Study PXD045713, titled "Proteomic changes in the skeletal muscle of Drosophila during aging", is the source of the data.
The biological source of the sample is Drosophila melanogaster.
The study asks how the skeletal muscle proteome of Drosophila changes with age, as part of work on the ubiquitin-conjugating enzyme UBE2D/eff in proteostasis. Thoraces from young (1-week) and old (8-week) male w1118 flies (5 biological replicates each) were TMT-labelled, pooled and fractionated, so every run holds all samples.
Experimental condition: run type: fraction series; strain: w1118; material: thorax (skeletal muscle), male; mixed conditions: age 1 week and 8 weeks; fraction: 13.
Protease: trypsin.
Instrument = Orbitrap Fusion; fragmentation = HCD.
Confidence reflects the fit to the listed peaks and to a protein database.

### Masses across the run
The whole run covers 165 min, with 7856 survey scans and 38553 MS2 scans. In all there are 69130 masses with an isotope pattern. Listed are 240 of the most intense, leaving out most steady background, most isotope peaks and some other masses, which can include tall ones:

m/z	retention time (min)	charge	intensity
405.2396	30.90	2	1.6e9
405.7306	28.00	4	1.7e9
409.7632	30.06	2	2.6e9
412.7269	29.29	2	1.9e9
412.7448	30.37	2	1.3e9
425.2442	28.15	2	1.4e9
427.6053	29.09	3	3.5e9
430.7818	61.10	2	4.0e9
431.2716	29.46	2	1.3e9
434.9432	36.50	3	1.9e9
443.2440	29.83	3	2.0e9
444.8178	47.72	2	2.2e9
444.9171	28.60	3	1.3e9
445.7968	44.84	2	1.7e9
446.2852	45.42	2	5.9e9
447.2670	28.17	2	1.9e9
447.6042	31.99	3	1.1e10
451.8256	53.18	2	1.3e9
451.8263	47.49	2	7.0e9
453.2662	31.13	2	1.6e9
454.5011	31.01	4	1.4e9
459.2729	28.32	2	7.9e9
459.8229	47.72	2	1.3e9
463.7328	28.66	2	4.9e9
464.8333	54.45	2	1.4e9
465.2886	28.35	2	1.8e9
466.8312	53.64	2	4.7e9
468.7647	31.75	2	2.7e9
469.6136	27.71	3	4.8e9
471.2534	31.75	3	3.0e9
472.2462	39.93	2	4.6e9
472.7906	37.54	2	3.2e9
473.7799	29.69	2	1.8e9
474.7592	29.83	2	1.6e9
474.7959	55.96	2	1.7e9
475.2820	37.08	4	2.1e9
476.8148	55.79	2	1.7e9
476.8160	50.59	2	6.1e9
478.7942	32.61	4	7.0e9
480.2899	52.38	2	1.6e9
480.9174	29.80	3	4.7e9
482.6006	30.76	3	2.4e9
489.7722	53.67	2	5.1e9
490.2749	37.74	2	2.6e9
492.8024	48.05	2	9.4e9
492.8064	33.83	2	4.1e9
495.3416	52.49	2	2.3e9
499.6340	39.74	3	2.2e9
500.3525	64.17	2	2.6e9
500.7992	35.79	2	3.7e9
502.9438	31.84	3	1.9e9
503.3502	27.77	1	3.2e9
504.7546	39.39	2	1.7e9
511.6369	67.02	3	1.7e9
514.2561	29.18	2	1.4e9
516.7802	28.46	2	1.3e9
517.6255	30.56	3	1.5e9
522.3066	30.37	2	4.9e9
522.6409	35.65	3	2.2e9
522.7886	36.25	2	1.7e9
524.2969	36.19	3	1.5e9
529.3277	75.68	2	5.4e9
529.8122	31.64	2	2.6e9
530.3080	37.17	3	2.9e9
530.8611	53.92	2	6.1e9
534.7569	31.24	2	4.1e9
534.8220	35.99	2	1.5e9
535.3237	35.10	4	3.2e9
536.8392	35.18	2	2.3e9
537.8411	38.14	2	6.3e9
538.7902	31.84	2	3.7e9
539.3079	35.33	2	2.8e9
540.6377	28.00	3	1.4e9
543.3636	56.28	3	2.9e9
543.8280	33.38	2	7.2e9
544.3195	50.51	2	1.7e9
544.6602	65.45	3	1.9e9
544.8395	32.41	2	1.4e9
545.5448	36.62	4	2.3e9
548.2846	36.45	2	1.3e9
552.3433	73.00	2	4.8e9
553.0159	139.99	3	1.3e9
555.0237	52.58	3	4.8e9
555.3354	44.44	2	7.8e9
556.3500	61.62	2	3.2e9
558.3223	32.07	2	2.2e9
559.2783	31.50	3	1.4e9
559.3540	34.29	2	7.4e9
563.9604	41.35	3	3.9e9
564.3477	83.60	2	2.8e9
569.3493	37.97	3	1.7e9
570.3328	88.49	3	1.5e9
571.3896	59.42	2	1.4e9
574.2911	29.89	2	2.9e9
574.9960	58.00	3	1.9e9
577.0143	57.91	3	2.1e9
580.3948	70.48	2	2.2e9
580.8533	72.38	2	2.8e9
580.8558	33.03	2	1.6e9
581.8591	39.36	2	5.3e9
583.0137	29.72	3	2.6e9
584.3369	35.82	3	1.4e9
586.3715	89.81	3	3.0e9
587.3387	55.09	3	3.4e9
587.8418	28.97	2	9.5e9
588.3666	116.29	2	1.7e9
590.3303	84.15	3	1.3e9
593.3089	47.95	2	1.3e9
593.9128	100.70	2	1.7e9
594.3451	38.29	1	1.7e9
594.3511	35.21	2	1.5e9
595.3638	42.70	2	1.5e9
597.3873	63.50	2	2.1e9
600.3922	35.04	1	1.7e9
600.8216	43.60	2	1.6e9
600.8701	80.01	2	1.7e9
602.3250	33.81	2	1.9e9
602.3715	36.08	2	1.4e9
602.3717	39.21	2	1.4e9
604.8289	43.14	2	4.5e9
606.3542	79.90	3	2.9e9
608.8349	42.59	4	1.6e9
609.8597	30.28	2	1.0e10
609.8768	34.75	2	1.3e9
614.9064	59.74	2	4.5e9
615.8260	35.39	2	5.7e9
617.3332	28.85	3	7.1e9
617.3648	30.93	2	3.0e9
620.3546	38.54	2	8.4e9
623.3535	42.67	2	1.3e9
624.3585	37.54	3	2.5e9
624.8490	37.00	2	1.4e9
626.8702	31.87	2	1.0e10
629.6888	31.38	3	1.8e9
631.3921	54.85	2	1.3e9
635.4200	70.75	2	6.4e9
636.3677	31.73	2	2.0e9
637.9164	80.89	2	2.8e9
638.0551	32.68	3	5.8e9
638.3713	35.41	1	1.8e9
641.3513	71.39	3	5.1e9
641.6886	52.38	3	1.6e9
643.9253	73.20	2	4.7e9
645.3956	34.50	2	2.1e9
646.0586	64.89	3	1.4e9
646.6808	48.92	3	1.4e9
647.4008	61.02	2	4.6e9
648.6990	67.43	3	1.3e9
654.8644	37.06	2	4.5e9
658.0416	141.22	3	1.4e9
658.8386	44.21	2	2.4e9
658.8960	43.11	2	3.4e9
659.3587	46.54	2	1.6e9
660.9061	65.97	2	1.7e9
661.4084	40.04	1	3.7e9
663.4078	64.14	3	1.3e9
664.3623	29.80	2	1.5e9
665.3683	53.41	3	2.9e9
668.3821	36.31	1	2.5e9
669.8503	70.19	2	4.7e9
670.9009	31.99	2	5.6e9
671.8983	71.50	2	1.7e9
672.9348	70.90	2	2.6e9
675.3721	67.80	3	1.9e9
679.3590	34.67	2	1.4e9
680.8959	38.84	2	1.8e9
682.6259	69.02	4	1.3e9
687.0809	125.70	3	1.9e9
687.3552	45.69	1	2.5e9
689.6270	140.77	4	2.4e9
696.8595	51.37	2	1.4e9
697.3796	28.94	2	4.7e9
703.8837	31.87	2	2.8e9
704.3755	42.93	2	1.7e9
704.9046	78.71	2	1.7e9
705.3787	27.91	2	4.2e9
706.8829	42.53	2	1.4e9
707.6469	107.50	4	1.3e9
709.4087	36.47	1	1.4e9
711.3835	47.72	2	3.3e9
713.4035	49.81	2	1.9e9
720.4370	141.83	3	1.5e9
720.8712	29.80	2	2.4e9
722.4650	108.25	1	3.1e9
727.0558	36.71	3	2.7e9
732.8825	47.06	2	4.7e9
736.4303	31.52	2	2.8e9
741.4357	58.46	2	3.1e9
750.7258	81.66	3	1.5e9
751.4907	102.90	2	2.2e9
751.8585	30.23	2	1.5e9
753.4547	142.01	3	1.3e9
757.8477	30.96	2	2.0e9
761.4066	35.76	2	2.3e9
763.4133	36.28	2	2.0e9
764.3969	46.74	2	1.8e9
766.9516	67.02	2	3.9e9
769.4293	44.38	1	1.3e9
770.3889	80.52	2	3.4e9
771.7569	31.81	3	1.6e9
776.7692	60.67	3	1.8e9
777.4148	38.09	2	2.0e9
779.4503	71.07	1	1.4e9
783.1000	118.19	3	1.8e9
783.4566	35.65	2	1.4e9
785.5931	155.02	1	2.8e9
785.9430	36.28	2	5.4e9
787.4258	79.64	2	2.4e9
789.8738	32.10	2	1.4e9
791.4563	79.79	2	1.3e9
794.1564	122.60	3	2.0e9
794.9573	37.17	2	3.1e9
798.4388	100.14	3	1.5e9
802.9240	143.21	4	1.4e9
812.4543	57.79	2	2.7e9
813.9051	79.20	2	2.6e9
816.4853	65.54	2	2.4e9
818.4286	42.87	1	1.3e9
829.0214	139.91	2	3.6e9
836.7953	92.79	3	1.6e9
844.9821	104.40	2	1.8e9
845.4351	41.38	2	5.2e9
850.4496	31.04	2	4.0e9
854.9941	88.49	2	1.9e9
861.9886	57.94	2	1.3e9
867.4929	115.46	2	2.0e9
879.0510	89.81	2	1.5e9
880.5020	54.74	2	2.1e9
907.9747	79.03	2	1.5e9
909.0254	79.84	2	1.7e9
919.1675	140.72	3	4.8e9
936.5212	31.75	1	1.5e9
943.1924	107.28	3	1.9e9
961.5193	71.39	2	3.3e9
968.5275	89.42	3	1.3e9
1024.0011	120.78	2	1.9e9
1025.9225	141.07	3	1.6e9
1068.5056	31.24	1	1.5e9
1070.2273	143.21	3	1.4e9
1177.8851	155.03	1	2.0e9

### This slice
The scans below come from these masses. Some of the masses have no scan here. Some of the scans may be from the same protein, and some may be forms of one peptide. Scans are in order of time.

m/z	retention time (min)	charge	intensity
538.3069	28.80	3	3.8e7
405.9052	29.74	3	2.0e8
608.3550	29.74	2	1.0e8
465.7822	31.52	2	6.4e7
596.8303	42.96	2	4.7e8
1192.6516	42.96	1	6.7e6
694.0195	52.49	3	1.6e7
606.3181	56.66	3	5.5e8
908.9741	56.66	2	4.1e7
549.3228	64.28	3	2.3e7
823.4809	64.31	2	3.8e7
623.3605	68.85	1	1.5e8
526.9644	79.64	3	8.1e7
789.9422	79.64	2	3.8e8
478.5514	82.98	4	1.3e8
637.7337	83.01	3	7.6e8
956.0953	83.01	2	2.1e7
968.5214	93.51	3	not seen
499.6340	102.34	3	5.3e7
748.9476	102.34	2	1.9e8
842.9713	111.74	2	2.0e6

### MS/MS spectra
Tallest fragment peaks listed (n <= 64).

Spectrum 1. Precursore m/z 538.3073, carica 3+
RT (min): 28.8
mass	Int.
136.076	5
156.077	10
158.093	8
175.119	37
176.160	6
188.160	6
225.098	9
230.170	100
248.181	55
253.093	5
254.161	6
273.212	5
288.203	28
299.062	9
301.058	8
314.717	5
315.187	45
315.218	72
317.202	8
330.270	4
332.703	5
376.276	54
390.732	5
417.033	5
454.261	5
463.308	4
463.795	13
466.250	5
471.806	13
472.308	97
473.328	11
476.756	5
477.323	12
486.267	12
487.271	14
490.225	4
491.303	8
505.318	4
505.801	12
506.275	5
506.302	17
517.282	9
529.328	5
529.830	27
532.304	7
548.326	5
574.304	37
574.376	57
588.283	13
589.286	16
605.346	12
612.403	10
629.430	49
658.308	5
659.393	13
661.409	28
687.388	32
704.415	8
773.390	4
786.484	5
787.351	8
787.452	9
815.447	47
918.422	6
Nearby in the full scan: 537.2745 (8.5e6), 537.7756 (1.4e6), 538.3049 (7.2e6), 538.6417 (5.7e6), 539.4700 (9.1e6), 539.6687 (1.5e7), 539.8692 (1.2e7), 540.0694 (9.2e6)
Sequence: [+229.1629]-SAEGLQHSPTK[+229.1629]
Reliability: 0.99
Ions assigned: 230.170 = cleaved tag, 317.202 = b1+, 376.276 = y1+, 390.732 = y5-H2O++, 476.756 = b7++, 477.323 = y2+, 517.282 = b3+, 532.304 = precursor-H2O+++, 574.304 = b4+, 574.376 = y3+, 659.393 = a5+, 661.409 = y4+, 687.388 = b5+, 787.452 = a6+, 815.447 = b6+

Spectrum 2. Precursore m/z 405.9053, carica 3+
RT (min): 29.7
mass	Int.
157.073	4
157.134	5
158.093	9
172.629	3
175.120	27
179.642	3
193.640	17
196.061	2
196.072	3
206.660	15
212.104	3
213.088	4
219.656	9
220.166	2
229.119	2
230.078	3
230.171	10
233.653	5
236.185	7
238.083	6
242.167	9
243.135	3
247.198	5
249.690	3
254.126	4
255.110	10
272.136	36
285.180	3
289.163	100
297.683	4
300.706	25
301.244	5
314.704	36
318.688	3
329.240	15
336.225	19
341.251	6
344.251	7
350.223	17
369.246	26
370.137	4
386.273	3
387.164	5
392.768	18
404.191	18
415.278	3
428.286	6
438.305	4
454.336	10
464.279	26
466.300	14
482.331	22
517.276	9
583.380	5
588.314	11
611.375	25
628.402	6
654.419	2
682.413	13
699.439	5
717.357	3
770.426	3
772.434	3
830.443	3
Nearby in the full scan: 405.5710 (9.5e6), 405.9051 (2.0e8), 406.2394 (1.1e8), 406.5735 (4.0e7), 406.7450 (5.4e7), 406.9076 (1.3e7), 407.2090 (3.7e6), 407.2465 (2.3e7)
Sequence: [+229.1629]-RLEAIDNR
Reliability: 0.99
Ions assigned: 158.093 = y1-NH3+, 175.120 = y1+, 193.640 = b1++, 229.119 = int(ID), 230.078 = int(DN), 230.171 = cleaved tag, 243.135 = int(LE), 272.136 = y2-NH3+, 289.163 = y2+, 314.704 = b3++, 350.223 = b4++, 386.273 = b1+, 387.164 = y3-NH3+, 404.191 = y3+, 464.279 = b6++, 482.331 = b2-NH3+, 517.276 = y4+, 588.314 = y5+, 611.375 = b3-NH3+, 628.402 = b3+, 682.413 = b4-NH3+, 699.439 = b4+, 717.357 = y6+, 830.443 = y7+

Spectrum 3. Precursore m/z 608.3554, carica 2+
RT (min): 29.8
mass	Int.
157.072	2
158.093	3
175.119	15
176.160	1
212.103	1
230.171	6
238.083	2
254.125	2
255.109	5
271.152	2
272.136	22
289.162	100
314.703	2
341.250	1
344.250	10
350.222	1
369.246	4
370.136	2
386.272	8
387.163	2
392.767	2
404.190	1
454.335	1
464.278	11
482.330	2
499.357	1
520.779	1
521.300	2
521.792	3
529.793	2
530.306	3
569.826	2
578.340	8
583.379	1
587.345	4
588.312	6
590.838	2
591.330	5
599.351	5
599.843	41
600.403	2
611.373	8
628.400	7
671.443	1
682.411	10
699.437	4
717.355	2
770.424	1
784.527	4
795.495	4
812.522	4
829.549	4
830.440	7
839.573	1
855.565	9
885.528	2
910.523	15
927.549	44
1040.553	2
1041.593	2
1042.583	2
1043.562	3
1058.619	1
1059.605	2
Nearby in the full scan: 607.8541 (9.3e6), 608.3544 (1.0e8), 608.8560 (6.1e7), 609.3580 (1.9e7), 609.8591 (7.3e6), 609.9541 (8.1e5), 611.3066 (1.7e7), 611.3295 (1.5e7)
Same neutral mass as scan 2, in a different charge state and at about the same time. Recurring here: scan 2's b4++, b6++, y1+, y2+, y3+, y5+, y6+ and y7+.
Sequence: [+229.1629]-RLEAIDNR
Reliability: 0.99
Ions assigned: 158.093 = y1-NH3+, 175.119 = y1+, 230.171 = cleaved tag, 271.152 = y2-H2O+, 272.136 = y2-NH3+, 289.162 = y2+, 350.222 = b4++, 386.272 = b1+, 387.163 = y3-NH3+, 404.190 = y3+, 464.278 = b6++, 482.330 = b2-NH3+, 499.357 = b2+, 521.300 = b7++, 588.312 = y5+, 599.351 = precursor-H2O++, 599.843 = precursor-NH3++, 600.403 = a3+, 611.373 = b3-NH3+, 628.400 = b3+, 671.443 = a4+, 682.411 = b4-NH3+, 699.437 = b4+, 717.355 = y6+, 784.527 = a5+, 795.495 = b5-NH3+, 812.522 = b5+, 830.440 = y7+, 910.523 = b6-NH3+, 927.549 = b6+, 1041.593 = b7+

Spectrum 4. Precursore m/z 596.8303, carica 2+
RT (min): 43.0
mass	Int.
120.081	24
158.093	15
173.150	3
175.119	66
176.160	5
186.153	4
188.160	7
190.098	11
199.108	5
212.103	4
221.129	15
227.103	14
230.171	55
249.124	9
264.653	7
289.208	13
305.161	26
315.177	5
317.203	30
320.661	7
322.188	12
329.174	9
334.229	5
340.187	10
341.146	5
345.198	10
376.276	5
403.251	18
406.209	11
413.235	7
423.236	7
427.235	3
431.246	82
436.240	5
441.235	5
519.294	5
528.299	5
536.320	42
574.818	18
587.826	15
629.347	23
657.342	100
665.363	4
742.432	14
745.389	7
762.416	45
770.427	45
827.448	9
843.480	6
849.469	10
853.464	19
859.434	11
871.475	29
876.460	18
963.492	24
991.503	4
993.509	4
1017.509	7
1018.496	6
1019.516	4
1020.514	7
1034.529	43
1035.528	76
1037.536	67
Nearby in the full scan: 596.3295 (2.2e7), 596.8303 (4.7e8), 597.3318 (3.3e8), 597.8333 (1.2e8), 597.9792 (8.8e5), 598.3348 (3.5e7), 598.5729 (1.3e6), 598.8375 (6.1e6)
Sequence: [+229.1629]-SNPELTFR
Reliability: 0.99
Ions assigned: 120.081 = F immonium, 158.093 = y1-NH3+, 175.119 = y1+, 199.108 = int(PE-CO), 212.103 = int(NP), 221.129 = int(TF-CO), 227.103 = int(PE), 230.171 = cleaved tag, 249.124 = int(TF), 289.208 = a1+, 305.161 = y2-NH3+, 317.203 = b1+, 322.188 = y2+, 340.187 = int(PEL), 341.146 = int(NPE), 403.251 = a2+, 406.209 = y3-NH3+, 413.235 = b2-H2O+, 423.236 = y3+, 431.246 = b2+, 441.235 = int(PELT), 519.294 = y4-NH3+, 528.299 = b3+, 536.320 = y4+, 587.826 = precursor-H2O++, 629.347 = a4+, 657.342 = b4+, 665.363 = y5+, 742.432 = a5+, 745.389 = y6-NH3+, 762.416 = y6+, 770.427 = b5+, 843.480 = a6+, 853.464 = b6-H2O+, 859.434 = y7-NH3+, 871.475 = b6+, 876.460 = y7+

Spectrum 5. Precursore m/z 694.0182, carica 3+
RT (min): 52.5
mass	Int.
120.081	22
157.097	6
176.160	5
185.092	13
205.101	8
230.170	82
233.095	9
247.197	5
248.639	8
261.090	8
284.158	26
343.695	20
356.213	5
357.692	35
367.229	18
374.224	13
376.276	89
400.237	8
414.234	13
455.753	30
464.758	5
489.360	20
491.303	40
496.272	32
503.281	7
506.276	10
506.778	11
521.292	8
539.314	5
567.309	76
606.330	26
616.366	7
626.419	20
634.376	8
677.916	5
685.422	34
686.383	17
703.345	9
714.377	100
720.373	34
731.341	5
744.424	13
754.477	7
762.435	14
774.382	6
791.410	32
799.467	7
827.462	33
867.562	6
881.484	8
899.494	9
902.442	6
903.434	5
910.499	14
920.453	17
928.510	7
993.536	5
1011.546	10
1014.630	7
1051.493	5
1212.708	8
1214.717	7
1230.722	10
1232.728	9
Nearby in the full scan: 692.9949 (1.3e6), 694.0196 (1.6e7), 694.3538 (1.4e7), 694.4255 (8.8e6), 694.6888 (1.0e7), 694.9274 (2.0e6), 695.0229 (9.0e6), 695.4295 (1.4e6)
Sequence: [+229.1629]-HEAFLTTMEANDDK[+229.1629]
Reliability: 0.99
Ions assigned: 120.081 = F immonium, 205.101 = int(TM-CO), 230.170 = cleaved tag, 233.095 = int(TM), 248.639 = b2++, 261.090 = int(ME), 284.158 = b3++, 357.692 = b4++, 367.229 = b1+, 376.276 = y1+, 414.234 = b5++, 455.753 = b6-H2O++, 464.758 = b6++, 491.303 = y2+, 496.272 = b2+, 506.276 = b7-H2O++, 506.778 = b7-H2O++ M+1, 539.314 = a3+, 567.309 = b3+, 606.330 = y3+, 686.383 = a4+, 703.345 = y4-NH3+, 714.377 = b4+, 720.373 = y4+, 774.382 = y5-NH3+, 791.410 = y5+, 799.467 = a5+, 827.462 = b5+, 902.442 = y6-H2O+, 903.434 = y6-NH3+, 910.499 = b6-H2O+, 920.453 = y6+, 928.510 = b6+, 1011.546 = b7-H2O+, 1051.493 = y7+

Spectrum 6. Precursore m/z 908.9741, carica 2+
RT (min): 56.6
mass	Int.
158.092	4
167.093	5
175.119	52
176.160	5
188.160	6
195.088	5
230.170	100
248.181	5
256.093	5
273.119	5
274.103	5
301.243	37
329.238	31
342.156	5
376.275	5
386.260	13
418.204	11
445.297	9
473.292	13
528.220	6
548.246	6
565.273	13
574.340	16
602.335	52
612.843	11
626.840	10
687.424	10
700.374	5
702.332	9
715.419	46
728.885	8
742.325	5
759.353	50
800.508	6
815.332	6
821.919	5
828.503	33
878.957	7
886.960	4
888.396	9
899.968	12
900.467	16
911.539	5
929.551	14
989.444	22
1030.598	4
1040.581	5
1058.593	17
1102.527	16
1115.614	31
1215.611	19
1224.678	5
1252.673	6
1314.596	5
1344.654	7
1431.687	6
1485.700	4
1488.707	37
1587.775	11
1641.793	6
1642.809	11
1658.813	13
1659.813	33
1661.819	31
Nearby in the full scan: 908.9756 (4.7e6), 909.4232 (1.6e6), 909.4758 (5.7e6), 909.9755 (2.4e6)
Sequence: [+229.1629]-VGSELITEGHFGADR
Reliability: 0.99
Ions assigned: 158.092 = y1-NH3+, 167.093 = int(GH-CO), 175.119 = y1+, 195.088 = int(GH), 230.170 = cleaved tag, 256.093 = int(GSE-H2O), 273.119 = y2-NH3+, 274.103 = int(GSE), 301.243 = a1+, 329.238 = b1+, 342.156 = int(GHF), 386.260 = b2+, 418.204 = y4+, 445.297 = a3+, 473.292 = b3+, 548.246 = y5-NH3+, 565.273 = y5+, 574.340 = a4+, 602.335 = b4+, 626.840 = b10++, 687.424 = a5+, 700.374 = b11++, 702.332 = y6+, 715.419 = b5+, 728.885 = b12++, 742.325 = y7-NH3+, 759.353 = y7+, 800.508 = a6+, 821.919 = b14++, 828.503 = b6+, 888.396 = y8+, 899.968 = precursor-H2O++, 900.467 = precursor-NH3++, 911.539 = b7-H2O+, 929.551 = b7+, 989.444 = y9+, 1030.598 = a8+, 1040.581 = b8-H2O+, 1058.593 = b8+, 1102.527 = y10+, 1115.614 = b9+, 1215.611 = y11+, 1224.678 = a10+, 1252.673 = b10+, 1344.654 = y12+, 1431.687 = y13+, 1488.707 = y14+

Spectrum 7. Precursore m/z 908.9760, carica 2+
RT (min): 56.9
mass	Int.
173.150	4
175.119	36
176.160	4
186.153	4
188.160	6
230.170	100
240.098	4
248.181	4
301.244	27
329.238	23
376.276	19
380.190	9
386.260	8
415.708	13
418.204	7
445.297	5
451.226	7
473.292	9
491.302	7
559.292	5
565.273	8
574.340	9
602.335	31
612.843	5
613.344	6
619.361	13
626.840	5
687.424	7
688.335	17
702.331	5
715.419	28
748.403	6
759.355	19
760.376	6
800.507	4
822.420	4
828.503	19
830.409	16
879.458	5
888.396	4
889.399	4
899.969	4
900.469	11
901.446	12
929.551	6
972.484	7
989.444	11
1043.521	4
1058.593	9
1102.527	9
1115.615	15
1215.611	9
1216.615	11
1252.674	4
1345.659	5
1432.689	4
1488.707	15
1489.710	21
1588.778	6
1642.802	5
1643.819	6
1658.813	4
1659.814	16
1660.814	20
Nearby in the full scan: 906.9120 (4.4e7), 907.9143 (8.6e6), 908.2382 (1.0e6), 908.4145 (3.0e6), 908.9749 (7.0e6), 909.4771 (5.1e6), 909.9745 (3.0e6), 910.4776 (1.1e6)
Same precursor as scan 6 and at about the same time. Shared peaks include that scan's y5+, y6+, y7+, y8+, y9+, y10+, y11+ and y14+.
Sequence: [+229.1629]-VGSELITEGHFGADR
Reliability: 0.99
Ions assigned: 175.119 = y1+, 230.170 = cleaved tag, 301.244 = a1+, 329.238 = b1+, 386.260 = b2+, 418.204 = y4+, 445.297 = a3+, 473.292 = b3+, 565.273 = y5+, 574.340 = a4+, 602.335 = b4+, 626.840 = b10++, 687.424 = a5+, 702.331 = y6+, 715.419 = b5+, 759.355 = y7+, 800.507 = a6+, 828.503 = b6+, 888.396 = y8+, 889.399 = y8+ M+1, 899.969 = precursor-H2O++, 929.551 = b7+, 989.444 = y9+, 1058.593 = b8+, 1102.527 = y10+, 1115.615 = b9+, 1215.611 = y11+, 1216.615 = y11+ M+1, 1252.674 = b10+, 1488.707 = y14+, 1489.710 = y14+ M+1

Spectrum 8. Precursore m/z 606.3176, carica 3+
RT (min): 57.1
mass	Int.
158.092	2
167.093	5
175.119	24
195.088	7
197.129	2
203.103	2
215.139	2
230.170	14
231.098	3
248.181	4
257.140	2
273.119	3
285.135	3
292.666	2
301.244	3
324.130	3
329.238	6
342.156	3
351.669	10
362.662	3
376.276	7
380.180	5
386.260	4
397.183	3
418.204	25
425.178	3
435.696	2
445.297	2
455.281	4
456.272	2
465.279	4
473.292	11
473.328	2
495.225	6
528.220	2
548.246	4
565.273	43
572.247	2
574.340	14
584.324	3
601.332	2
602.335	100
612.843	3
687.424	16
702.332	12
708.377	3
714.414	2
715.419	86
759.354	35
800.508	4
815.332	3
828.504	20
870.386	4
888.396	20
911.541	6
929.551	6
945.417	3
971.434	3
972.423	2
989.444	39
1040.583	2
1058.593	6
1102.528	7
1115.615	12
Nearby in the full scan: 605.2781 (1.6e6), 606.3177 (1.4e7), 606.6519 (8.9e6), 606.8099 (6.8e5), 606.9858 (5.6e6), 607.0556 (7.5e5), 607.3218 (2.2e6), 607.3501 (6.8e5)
The same neutral mass as scan 6, in a different charge state. Shared peaks include scan 6's y1+, y4+, y5+, y6+, y7+, y8+, y9+ and y10+.
Sequence: [+229.1629]-VGSELITEGHFGADR
Reliability: 0.99
Ions assigned: 158.092 = y1-NH3+, 167.093 = int(GH-CO), 175.119 = y1+, 195.088 = int(GH), 197.129 = int(IT-H2O), 203.103 = int(TE-CO), 215.139 = int(IT), 230.170 = cleaved tag, 231.098 = int(TE), 257.140 = int(HF-CO), 273.119 = y2-NH3+, 285.135 = int(HF), 301.244 = a1+, 324.130 = int(EGH), 329.238 = b1+, 342.156 = int(GHF), 351.669 = y6++, 380.180 = y7++, 386.260 = b2+, 418.204 = y4+, 425.178 = int(TEGH), 435.696 = y8-H2O++, 445.297 = a3+, 455.281 = b3-H2O+, 473.292 = b3+, 495.225 = y9++, 548.246 = y5-NH3+, 565.273 = y5+, 574.340 = a4+, 584.324 = b4-H2O+, 602.335 = b4+, 687.424 = a5+, 702.332 = y6+, 715.419 = b5+, 759.354 = y7+, 800.508 = a6+, 828.504 = b6+, 870.386 = y8-H2O+, 888.396 = y8+, 911.541 = b7-H2O+, 929.551 = b7+, 971.434 = y9-H2O+, 972.423 = y9-NH3+, 989.444 = y9+, 1040.583 = b8-H2O+, 1058.593 = b8+, 1102.528 = y10+, 1115.615 = b9+

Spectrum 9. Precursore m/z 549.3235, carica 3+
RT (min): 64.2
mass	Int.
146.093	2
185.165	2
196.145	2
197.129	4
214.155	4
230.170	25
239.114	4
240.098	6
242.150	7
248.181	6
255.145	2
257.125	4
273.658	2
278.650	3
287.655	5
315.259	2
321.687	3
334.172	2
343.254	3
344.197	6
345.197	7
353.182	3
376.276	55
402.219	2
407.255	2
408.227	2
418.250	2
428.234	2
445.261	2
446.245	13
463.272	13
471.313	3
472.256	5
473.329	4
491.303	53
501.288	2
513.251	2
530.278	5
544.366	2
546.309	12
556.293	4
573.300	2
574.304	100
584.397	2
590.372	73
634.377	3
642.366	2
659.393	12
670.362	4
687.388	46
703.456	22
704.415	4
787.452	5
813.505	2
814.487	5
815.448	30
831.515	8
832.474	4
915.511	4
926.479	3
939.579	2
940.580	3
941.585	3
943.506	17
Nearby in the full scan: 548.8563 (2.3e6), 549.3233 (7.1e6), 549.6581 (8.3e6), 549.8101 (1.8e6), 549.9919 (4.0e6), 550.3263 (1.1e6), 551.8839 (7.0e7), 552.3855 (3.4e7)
Sequence: [+229.1629]-DTQLQQIVDK[+229.1629]
Reliability: 0.99
Ions assigned: 214.155 = int(QL-CO), 230.170 = cleaved tag, 242.150 = int(QL), 257.125 = int(QQ), 345.197 = b1+, 376.276 = y1+, 407.255 = y5-H2O++, 418.250 = a2+, 428.234 = b2-H2O+, 446.245 = b2+, 491.303 = y2+, 546.309 = a3+, 556.293 = b3-H2O+, 574.304 = b3+, 590.372 = y3+, 659.393 = a4+, 670.362 = b4-NH3+, 687.388 = b4+, 703.456 = y4+, 787.452 = a5+, 813.505 = y5-H2O+, 814.487 = y5-NH3+, 815.448 = b5+, 831.515 = y5+, 915.511 = a6+, 926.479 = b6-NH3+, 943.506 = b6+

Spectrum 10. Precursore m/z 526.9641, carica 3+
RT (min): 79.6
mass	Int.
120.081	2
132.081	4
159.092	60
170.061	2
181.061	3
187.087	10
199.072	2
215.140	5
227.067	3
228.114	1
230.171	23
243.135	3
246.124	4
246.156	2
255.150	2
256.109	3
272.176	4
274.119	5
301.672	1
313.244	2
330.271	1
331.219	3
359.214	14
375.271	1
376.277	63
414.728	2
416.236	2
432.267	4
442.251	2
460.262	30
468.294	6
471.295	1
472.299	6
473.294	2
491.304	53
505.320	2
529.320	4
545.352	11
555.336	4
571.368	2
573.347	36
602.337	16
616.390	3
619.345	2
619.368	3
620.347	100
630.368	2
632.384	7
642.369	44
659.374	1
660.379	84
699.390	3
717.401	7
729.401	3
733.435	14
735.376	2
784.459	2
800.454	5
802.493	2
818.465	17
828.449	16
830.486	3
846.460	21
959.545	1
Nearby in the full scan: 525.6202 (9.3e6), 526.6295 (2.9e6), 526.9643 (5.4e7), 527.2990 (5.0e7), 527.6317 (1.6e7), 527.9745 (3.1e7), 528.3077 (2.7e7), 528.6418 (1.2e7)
Sequence: [+229.1629]-ETISWIEDK[+229.1629]
Reliability: 0.99
Ions assigned: 159.092 = W immonium, 215.140 = int(TI), 230.171 = cleaved tag, 243.135 = int(IE), 246.124 = int(SW-CO), 246.156 = y2++, 256.109 = int(SW-H2O), 274.119 = int(SW), 301.672 = y3-H2O++, 331.219 = a1+, 359.214 = b1+, 376.277 = y1+, 432.267 = a2+, 442.251 = b2-H2O+, 460.262 = b2+, 473.294 = y2-H2O+, 491.304 = y2+, 545.352 = a3+, 555.336 = b3-H2O+, 573.347 = b3+, 602.337 = y3-H2O+, 620.347 = y3+, 632.384 = a4+, 642.369 = b4-H2O+, 660.379 = b4+, 733.435 = y4+, 818.465 = a5+, 828.449 = b5-H2O+, 846.460 = b5+, 959.545 = b6+

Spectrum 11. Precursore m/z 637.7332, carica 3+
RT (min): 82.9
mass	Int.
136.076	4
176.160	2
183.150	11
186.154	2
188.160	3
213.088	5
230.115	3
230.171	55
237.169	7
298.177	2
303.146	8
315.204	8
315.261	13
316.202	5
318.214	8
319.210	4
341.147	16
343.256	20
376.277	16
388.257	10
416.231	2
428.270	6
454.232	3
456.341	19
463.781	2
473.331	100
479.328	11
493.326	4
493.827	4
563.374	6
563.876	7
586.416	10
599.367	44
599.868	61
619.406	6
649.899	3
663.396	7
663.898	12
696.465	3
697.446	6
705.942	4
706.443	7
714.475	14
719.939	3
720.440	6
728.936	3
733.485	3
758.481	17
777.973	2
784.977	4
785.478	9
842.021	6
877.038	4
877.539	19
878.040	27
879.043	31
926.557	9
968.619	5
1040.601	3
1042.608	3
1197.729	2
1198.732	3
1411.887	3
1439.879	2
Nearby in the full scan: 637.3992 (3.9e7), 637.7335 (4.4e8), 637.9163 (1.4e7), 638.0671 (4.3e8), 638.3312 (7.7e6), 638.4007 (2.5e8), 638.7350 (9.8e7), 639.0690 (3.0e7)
Sequence: [+229.1629]-ILYRPIPDQLPK[+229.1629]
Reliability: 0.99
Ions assigned: 136.076 = Y immonium, 213.088 = int(PD), 230.171 = cleaved tag, 237.169 = y2++, 315.261 = a1+, 341.147 = int(PDQ), 343.256 = b1+, 376.277 = y1+, 388.257 = b4++, 428.270 = b5-NH3++, 454.232 = int(IPDQ), 456.341 = b2+, 463.781 = y6++, 473.331 = y2+, 493.326 = b6++, 493.827 = b6++ M+1, 586.416 = y3+, 599.367 = b8++, 599.868 = b8++ M+1, 619.406 = b3+, 663.396 = b9++, 696.465 = y4-H2O+, 697.446 = y4-NH3+, 714.475 = y4+, 719.939 = b10++, 758.481 = b4-NH3+, 784.977 = y11++, 926.557 = y6+, 968.619 = b6-NH3+, 1197.729 = b8+, 1198.732 = b8+ M+1

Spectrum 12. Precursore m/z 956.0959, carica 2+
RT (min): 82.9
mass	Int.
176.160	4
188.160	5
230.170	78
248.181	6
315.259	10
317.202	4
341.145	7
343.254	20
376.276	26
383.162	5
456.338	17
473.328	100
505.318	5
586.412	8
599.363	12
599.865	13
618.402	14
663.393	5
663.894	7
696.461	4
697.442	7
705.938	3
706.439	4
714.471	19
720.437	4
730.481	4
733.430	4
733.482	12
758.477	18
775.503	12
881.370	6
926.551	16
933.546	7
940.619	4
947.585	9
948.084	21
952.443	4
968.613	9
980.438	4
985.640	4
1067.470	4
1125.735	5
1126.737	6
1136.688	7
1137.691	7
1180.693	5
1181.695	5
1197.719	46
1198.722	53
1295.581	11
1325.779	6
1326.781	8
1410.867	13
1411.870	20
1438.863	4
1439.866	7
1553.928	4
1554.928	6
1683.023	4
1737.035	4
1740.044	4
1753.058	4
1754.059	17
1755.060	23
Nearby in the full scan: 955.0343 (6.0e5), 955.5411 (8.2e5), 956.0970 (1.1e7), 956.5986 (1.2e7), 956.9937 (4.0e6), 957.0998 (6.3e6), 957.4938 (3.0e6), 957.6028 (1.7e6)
Same neutral mass as scan 11, at another charge and at about the same time. The peaks in common include scan 11's b8+, b8++, b9++, y1+, y2+, y3+, y4+ and y6+.
Sequence: [+229.1629]-ILYRPIPDQLPK[+229.1629]
Reliability: 0.99
Ions assigned: 230.170 = cleaved tag, 315.259 = a1+, 341.145 = int(PDQ), 343.254 = b1+, 376.276 = y1+, 456.338 = b2+, 473.328 = y2+, 586.412 = y3+, 599.363 = b8++, 599.865 = b8++ M+1, 663.393 = b9++, 663.894 = b9++ M+1, 696.461 = y4-H2O+, 697.442 = y4-NH3+, 714.471 = y4+, 758.477 = b4-NH3+, 775.503 = b4+, 926.551 = y6+, 947.585 = precursor-NH3++, 968.613 = b6-NH3+, 985.640 = b6+, 1136.688 = y8+, 1137.691 = y8+ M+1, 1180.693 = b8-NH3+, 1181.695 = b8-NH3+ M+1, 1197.719 = b8+, 1198.722 = b8+ M+1, 1325.779 = b9+, 1326.781 = b9+ M+1, 1410.867 = a10+, 1411.870 = a10+ M+1, 1438.863 = b10+, 1439.866 = b10+ M+1

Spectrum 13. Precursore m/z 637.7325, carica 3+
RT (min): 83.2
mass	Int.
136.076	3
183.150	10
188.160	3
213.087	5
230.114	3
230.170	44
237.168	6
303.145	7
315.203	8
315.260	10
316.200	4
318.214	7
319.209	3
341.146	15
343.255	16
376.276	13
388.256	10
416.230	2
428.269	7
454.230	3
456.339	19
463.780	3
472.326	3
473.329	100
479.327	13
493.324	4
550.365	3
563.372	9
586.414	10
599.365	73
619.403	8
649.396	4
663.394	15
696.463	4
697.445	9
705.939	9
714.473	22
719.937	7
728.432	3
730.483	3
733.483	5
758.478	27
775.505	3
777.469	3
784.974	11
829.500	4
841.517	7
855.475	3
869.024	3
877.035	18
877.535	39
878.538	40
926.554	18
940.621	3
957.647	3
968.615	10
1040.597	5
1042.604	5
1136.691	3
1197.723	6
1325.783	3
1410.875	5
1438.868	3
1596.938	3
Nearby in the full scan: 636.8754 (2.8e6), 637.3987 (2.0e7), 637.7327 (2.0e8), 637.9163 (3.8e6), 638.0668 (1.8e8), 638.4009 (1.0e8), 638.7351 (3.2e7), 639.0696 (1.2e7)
Same neutral mass as scan 12, at another charge and at about the same time. Recurring here: scan 12's b9++, b10+, y1+, y2+, y3+, y4+, y6+ and y8+.
Sequence: [+229.1629]-ILYRPIPDQLPK[+229.1629]
Reliability: 0.99
Ions assigned: 136.076 = Y immonium, 213.087 = int(PD), 230.170 = cleaved tag, 237.168 = y2++, 315.260 = a1+, 341.146 = int(PDQ), 343.255 = b1+, 376.276 = y1+, 388.256 = b4++, 428.269 = b5-NH3++, 454.230 = int(IPDQ), 456.339 = b2+, 463.780 = y6++, 473.329 = y2+, 493.324 = b6++, 586.414 = y3+, 599.365 = b8++, 619.403 = b3+, 663.394 = b9++, 696.463 = y4-H2O+, 697.445 = y4-NH3+, 714.473 = y4+, 719.937 = b10++, 728.432 = y10++, 758.478 = b4-NH3+, 775.505 = b4+, 784.974 = y11++, 829.500 = y5+, 926.554 = y6+, 968.615 = b6-NH3+, 1136.691 = y8+, 1197.723 = b8+, 1325.783 = b9+, 1410.875 = a10+, 1438.868 = b10+

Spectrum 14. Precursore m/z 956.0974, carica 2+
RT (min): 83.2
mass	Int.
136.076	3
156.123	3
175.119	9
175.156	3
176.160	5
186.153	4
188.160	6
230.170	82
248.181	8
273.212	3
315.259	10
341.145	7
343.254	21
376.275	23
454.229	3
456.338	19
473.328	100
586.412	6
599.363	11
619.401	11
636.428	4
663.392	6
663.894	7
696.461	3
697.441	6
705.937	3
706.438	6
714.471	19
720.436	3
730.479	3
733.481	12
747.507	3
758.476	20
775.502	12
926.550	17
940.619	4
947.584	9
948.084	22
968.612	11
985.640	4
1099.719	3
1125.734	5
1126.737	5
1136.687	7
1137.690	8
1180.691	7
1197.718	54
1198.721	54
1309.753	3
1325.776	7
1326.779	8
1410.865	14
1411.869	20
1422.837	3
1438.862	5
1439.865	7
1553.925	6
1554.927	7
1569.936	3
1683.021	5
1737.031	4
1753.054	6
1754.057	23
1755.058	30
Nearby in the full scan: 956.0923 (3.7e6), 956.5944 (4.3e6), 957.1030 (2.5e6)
Same neutral mass as scan 11, at another charge and at about the same time. The peaks in common include that scan's b8+, b8++, b9++, y1+, y2+, y3+, y4+ and y6+.
Sequence: [+229.1629]-ILYRPIPDQLPK[+229.1629]
Reliability: 0.99
Ions assigned: 136.076 = Y immonium, 230.170 = cleaved tag, 315.259 = a1+, 341.145 = int(PDQ), 343.254 = b1+, 376.275 = y1+, 454.229 = int(IPDQ), 456.338 = b2+, 473.328 = y2+, 586.412 = y3+, 599.363 = b8++, 619.401 = b3+, 663.392 = b9++, 663.894 = b9++ M+1, 696.461 = y4-H2O+, 697.441 = y4-NH3+, 714.471 = y4+, 747.507 = a4+, 758.476 = b4-NH3+, 775.502 = b4+, 926.550 = y6+, 947.584 = precursor-NH3++, 968.612 = b6-NH3+, 985.640 = b6+, 1136.687 = y8+, 1137.690 = y8+ M+1, 1180.691 = b8-NH3+, 1197.718 = b8+, 1198.721 = b8+ M+1, 1325.776 = b9+, 1326.779 = b9+ M+1, 1410.865 = a10+, 1411.869 = a10+ M+1, 1438.862 = b10+, 1439.865 = b10+ M+1

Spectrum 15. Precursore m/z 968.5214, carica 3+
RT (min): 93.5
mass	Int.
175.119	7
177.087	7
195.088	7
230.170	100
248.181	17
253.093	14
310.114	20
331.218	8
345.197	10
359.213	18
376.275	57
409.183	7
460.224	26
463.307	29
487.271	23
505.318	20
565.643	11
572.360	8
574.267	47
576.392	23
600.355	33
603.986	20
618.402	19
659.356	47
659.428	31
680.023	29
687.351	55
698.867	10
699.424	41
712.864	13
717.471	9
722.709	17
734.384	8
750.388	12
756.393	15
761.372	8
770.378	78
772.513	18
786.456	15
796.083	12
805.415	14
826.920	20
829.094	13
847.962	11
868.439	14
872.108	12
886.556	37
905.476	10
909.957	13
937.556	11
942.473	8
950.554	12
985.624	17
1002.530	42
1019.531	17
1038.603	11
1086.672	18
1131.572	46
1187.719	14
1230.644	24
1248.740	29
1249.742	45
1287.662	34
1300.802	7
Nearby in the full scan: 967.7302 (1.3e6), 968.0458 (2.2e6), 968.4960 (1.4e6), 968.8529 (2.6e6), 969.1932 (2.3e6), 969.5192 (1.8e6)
Sequence: [+229.1629]-EQIVSTDEVGHDLTTVNLM[+15.9949]LSK[+229.1629]
Reliability: 0.99
Ions assigned: 230.170 = cleaved tag, 310.114 = int(GHD), 331.218 = a1+, 359.213 = b1+, 376.275 = y1+, 409.183 = int(VGHD), 463.307 = y2+, 487.271 = b2+, 572.360 = a3+, 576.392 = y3+, 600.355 = b3+, 659.428 = y4-CH4SO+, 699.424 = b4+, 712.864 = b11++, 761.372 = b12-H2O++, 770.378 = b12++, 772.513 = y5-CH4SO+, 786.456 = b5+, 826.920 = b13++, 868.439 = b14-H2O++, 886.556 = y6-CH4SO+, 950.554 = y6+, 985.624 = y7-CH4SO+, 1002.530 = b7+, 1086.672 = y8-CH4SO+, 1131.572 = b8+, 1187.719 = y9-CH4SO+, 1230.644 = b9+, 1287.662 = b10+, 1300.802 = y10-CH4SO+
Likely interfering peptide: [+229.1629]-DDGGIPITGYVIEK[+229.1629], 2+, precursor 968.05. Ions: 460.224 = b2+, 505.318 = y2+, 574.267 = b4+, 618.402 = y3+, 687.351 = b5+, 717.471 = y4+, 937.556 = y6+, 1038.603 = y7+, 1248.740 = y9+

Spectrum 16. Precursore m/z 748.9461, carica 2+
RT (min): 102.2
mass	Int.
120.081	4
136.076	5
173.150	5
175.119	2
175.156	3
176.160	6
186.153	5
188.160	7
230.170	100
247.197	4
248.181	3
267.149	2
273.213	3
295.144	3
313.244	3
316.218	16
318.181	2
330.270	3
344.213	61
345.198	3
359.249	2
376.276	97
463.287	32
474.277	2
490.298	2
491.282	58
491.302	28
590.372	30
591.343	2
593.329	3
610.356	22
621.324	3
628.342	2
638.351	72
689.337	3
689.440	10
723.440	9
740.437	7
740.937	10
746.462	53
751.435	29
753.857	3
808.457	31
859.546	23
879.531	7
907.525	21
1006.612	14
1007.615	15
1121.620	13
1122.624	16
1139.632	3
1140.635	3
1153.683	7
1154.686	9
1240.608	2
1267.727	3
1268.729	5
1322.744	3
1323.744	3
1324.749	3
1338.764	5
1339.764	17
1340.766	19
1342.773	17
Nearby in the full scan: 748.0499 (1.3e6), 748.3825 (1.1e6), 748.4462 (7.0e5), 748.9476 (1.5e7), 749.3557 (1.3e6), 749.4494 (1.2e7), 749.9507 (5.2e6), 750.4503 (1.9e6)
Sequence: [+229.1629]-NFFIGVVDK[+229.1629]
Reliability: 0.99
Ions assigned: 120.081 = F immonium, 230.170 = cleaved tag, 267.149 = int(FF-CO), 295.144 = int(FF), 316.218 = a1+, 318.181 = int(FIG), 344.213 = b1+, 359.249 = y1-NH3+, 376.276 = y1+, 463.287 = a2+, 474.277 = y2-NH3+, 491.282 = b2+, 491.302 = y2+, 590.372 = y3+, 610.356 = a3+, 621.324 = b3-NH3+, 638.351 = b3+, 689.440 = y4+, 723.440 = a4+, 740.437 = precursor-NH3++, 740.937 = precursor-NH3++ M+1, 746.462 = y5+, 751.435 = b4+, 808.457 = b5+, 859.546 = y6+, 879.531 = a6+, 907.525 = b6+, 1121.620 = b8+, 1122.624 = b8+ M+1, 1153.683 = y8+, 1154.686 = y8+ M+1

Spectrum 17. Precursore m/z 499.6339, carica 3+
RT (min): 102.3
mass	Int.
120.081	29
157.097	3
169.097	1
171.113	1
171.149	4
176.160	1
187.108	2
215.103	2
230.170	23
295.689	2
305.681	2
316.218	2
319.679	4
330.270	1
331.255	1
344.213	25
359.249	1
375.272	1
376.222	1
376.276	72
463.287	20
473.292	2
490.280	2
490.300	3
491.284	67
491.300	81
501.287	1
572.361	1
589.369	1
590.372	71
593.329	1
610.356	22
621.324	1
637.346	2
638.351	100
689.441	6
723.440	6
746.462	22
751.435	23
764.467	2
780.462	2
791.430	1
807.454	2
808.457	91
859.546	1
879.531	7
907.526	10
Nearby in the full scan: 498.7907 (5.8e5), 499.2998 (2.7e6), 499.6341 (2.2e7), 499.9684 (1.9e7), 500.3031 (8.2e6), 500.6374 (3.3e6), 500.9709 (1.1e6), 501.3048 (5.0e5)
Same neutral mass as scan 16, in a different charge state and at about the same time. Recurring here: scan 16's b5+, b6+, y1+, y2+, y3+, y4+, y5+ and y6+.
Sequence: [+229.1629]-NFFIGVVDK[+229.1629]
Reliability: 0.99
Ions assigned: 120.081 = F immonium, 157.097 = int(GV), 171.113 = int(IG), 187.108 = int(VD-CO), 215.103 = int(VD), 230.170 = cleaved tag, 295.689 = y3++, 316.218 = a1+, 344.213 = b1+, 359.249 = y1-NH3+, 376.276 = y1+, 463.287 = a2+, 473.292 = y2-H2O+, 491.284 = b2+, 491.300 = y2+, 572.361 = y3-H2O+, 590.372 = y3+, 610.356 = a3+, 621.324 = b3-NH3+, 638.351 = b3+, 689.441 = y4+, 723.440 = a4+, 746.462 = y5+, 751.435 = b4+, 780.462 = a5+, 791.430 = b5-NH3+, 808.457 = b5+, 859.546 = y6+, 879.531 = a6+, 907.526 = b6+

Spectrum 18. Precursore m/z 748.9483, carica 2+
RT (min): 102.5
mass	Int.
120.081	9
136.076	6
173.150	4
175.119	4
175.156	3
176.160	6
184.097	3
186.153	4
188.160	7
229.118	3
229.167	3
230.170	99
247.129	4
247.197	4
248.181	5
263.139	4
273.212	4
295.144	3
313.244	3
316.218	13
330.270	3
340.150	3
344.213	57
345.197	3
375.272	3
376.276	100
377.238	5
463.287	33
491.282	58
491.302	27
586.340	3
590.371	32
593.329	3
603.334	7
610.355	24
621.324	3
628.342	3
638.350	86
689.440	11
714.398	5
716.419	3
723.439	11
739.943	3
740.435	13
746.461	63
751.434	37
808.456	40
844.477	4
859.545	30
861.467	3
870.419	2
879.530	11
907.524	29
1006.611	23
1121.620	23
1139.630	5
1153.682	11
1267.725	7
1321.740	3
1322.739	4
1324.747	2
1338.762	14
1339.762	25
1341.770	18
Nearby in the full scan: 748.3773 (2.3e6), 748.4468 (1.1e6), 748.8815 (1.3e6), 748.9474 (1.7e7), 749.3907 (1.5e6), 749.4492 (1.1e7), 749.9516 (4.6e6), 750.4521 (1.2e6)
The same neutral mass as scan 17, at another charge and at about the same time. The peaks in common include that scan's b5+, b6+, y1+, y2+, y3+, y4+, y5+ and y6+.
Sequence: [+229.1629]-NFFIGVVDK[+229.1629]
Reliability: 0.99
Ions assigned: 120.081 = F immonium, 230.170 = cleaved tag, 295.144 = int(FF), 316.218 = a1+, 344.213 = b1+, 376.276 = y1+, 463.287 = a2+, 491.282 = b2+, 491.302 = y2+, 590.371 = y3+, 610.355 = a3+, 621.324 = b3-NH3+, 638.350 = b3+, 689.440 = y4+, 723.439 = a4+, 739.943 = precursor-H2O++, 740.435 = precursor-NH3++, 746.461 = y5+, 751.434 = b4+, 808.456 = b5+, 859.545 = y6+, 879.530 = a6+, 907.524 = b6+, 1121.620 = b8+, 1153.682 = y8+

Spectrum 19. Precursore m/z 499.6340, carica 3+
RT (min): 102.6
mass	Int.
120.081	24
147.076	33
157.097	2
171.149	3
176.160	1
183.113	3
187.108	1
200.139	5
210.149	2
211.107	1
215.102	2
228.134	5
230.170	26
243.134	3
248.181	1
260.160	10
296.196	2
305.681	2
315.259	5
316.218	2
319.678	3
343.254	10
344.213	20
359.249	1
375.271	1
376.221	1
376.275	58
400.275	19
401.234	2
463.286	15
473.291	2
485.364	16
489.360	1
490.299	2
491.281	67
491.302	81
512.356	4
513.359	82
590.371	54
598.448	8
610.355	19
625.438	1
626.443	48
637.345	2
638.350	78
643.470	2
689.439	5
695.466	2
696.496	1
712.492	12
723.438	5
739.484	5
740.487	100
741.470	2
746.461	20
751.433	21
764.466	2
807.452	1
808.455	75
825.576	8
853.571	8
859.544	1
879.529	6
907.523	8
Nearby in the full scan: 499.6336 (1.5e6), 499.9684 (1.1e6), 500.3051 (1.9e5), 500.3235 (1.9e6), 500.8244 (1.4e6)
The same precursor as scan 17 and at about the same time. Recurring here: that scan's b5+, b6+, y1+, y2+, y3+, y4+, y5+ and y6+.
Sequence: [+229.1629]-NFFIGVVDK[+229.1629]
Reliability: 0.99
Ions assigned: 120.081 = F immonium, 157.097 = int(GV), 187.108 = int(VD-CO), 215.102 = int(VD), 230.170 = cleaved tag, 316.218 = a1+, 344.213 = b1+, 359.249 = y1-NH3+, 376.275 = y1+, 463.286 = a2+, 473.291 = y2-H2O+, 491.281 = b2+, 491.302 = y2+, 590.371 = y3+, 610.355 = a3+, 638.350 = b3+, 689.439 = y4+, 723.438 = a4+, 746.461 = y5+, 751.433 = b4+, 808.455 = b5+, 859.544 = y6+, 879.529 = a6+, 907.523 = b6+

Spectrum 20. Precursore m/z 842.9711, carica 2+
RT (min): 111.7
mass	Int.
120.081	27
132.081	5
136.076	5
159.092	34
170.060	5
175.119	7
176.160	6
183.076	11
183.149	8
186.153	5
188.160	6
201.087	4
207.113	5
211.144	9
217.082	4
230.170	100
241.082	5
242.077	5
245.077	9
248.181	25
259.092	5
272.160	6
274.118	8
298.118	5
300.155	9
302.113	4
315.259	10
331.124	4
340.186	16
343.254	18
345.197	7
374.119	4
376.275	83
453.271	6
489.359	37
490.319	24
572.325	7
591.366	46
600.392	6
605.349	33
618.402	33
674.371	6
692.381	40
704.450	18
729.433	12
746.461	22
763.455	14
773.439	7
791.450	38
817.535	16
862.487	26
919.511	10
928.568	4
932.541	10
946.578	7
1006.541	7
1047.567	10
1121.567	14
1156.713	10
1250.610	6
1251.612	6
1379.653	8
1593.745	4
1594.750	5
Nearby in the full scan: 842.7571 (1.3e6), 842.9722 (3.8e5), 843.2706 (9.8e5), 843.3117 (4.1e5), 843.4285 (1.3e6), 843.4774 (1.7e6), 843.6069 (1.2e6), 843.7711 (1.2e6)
Sequence: [+42.0106]-SAVNDPLELLTNK[+229.1629]
Reliability: 0.99
Ions assigned: 183.076 = b2-H2O+, 201.087 = b2+, 230.170 = cleaved tag, 272.160 = a3+, 300.155 = b3+, 340.186 = int(PLE), 376.275 = y1+, 453.271 = int(PLEL), 490.319 = y2+, 591.366 = y3+, 704.450 = y4+, 817.535 = y5+, 928.568 = y6-H2O+, 946.578 = y6+, 1156.713 = y8+
Likely interfering peptide: [+229.1629]-LFDSVAGSDEEVDWQELK[+229.1629], 3+, precursor 842.43. Ions: 489.359 = y2+, 605.349 = b3+, 618.402 = y3+, 692.381 = b4+, 746.461 = y4+, 791.450 = b5+, 862.487 = b6+, 919.511 = b7+, 932.541 = y5+, 1006.541 = b8+, 1047.567 = y6+, 1121.567 = b9+, 1250.610 = b10+, 1379.653 = b11+, 1593.745 = b13+

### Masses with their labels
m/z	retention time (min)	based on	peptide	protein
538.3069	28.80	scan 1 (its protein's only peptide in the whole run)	[+229.1629]-SAEGLQHSPTK[+229.1629]	Pli (rests on one peptide)
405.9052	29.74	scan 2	[+229.1629]-RLEAIDNR	beta-Spec
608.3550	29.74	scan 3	[+229.1629]-RLEAIDNR	beta-Spec
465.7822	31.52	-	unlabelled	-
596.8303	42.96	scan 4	[+229.1629]-SNPELTFR	beta-Spec
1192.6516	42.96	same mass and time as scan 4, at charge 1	[+229.1629]-SNPELTFR	beta-Spec
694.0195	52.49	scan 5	[+229.1629]-HEAFLTTMEANDDK[+229.1629]	beta-Spec
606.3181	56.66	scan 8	[+229.1629]-VGSELITEGHFGADR	beta-Spec
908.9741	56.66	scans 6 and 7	[+229.1629]-VGSELITEGHFGADR	beta-Spec
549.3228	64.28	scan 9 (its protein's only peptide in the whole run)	[+229.1629]-DTQLQQIVDK[+229.1629]	CanB (or a close relative) (rests on one peptide)
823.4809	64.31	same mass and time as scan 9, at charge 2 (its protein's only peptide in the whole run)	[+229.1629]-DTQLQQIVDK[+229.1629]	CanB (or a close relative) (rests on one peptide)
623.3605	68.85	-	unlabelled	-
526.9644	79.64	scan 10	[+229.1629]-ETISWIEDK[+229.1629]	beta-Spec
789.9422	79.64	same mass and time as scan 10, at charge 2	[+229.1629]-ETISWIEDK[+229.1629]	beta-Spec
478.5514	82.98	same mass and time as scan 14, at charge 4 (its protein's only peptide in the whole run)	[+229.1629]-ILYRPIPDQLPK[+229.1629]	Phb1 (rests on one peptide)
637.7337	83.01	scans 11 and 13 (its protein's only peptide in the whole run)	[+229.1629]-ILYRPIPDQLPK[+229.1629]	Phb1 (rests on one peptide)
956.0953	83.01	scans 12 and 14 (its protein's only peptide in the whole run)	[+229.1629]-ILYRPIPDQLPK[+229.1629]	Phb1 (rests on one peptide)
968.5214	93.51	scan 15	[+229.1629]-EQIVSTDEVGHDLTTVNLM[+15.9949]LSK[+229.1629]	beta-Spec
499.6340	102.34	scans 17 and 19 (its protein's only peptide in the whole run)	[+229.1629]-NFFIGVVDK[+229.1629]	Egm (rests on one peptide)
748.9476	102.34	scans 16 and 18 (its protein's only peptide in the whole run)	[+229.1629]-NFFIGVVDK[+229.1629]	Egm (rests on one peptide)
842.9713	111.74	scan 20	[+42.0106]-SAVNDPLELLTNK[+229.1629]	ND-B14.5B

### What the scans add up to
- Scans 2, 3, 4, 5, 6, 7, 8, 10 and 15: 6 peptides of Spectrin beta chain (beta-Spec, Q00963). These scans cover residues 655-676, 697-711, 820-827, 963-971, 1211-1224 and 2195-2202 of its 2291 residues.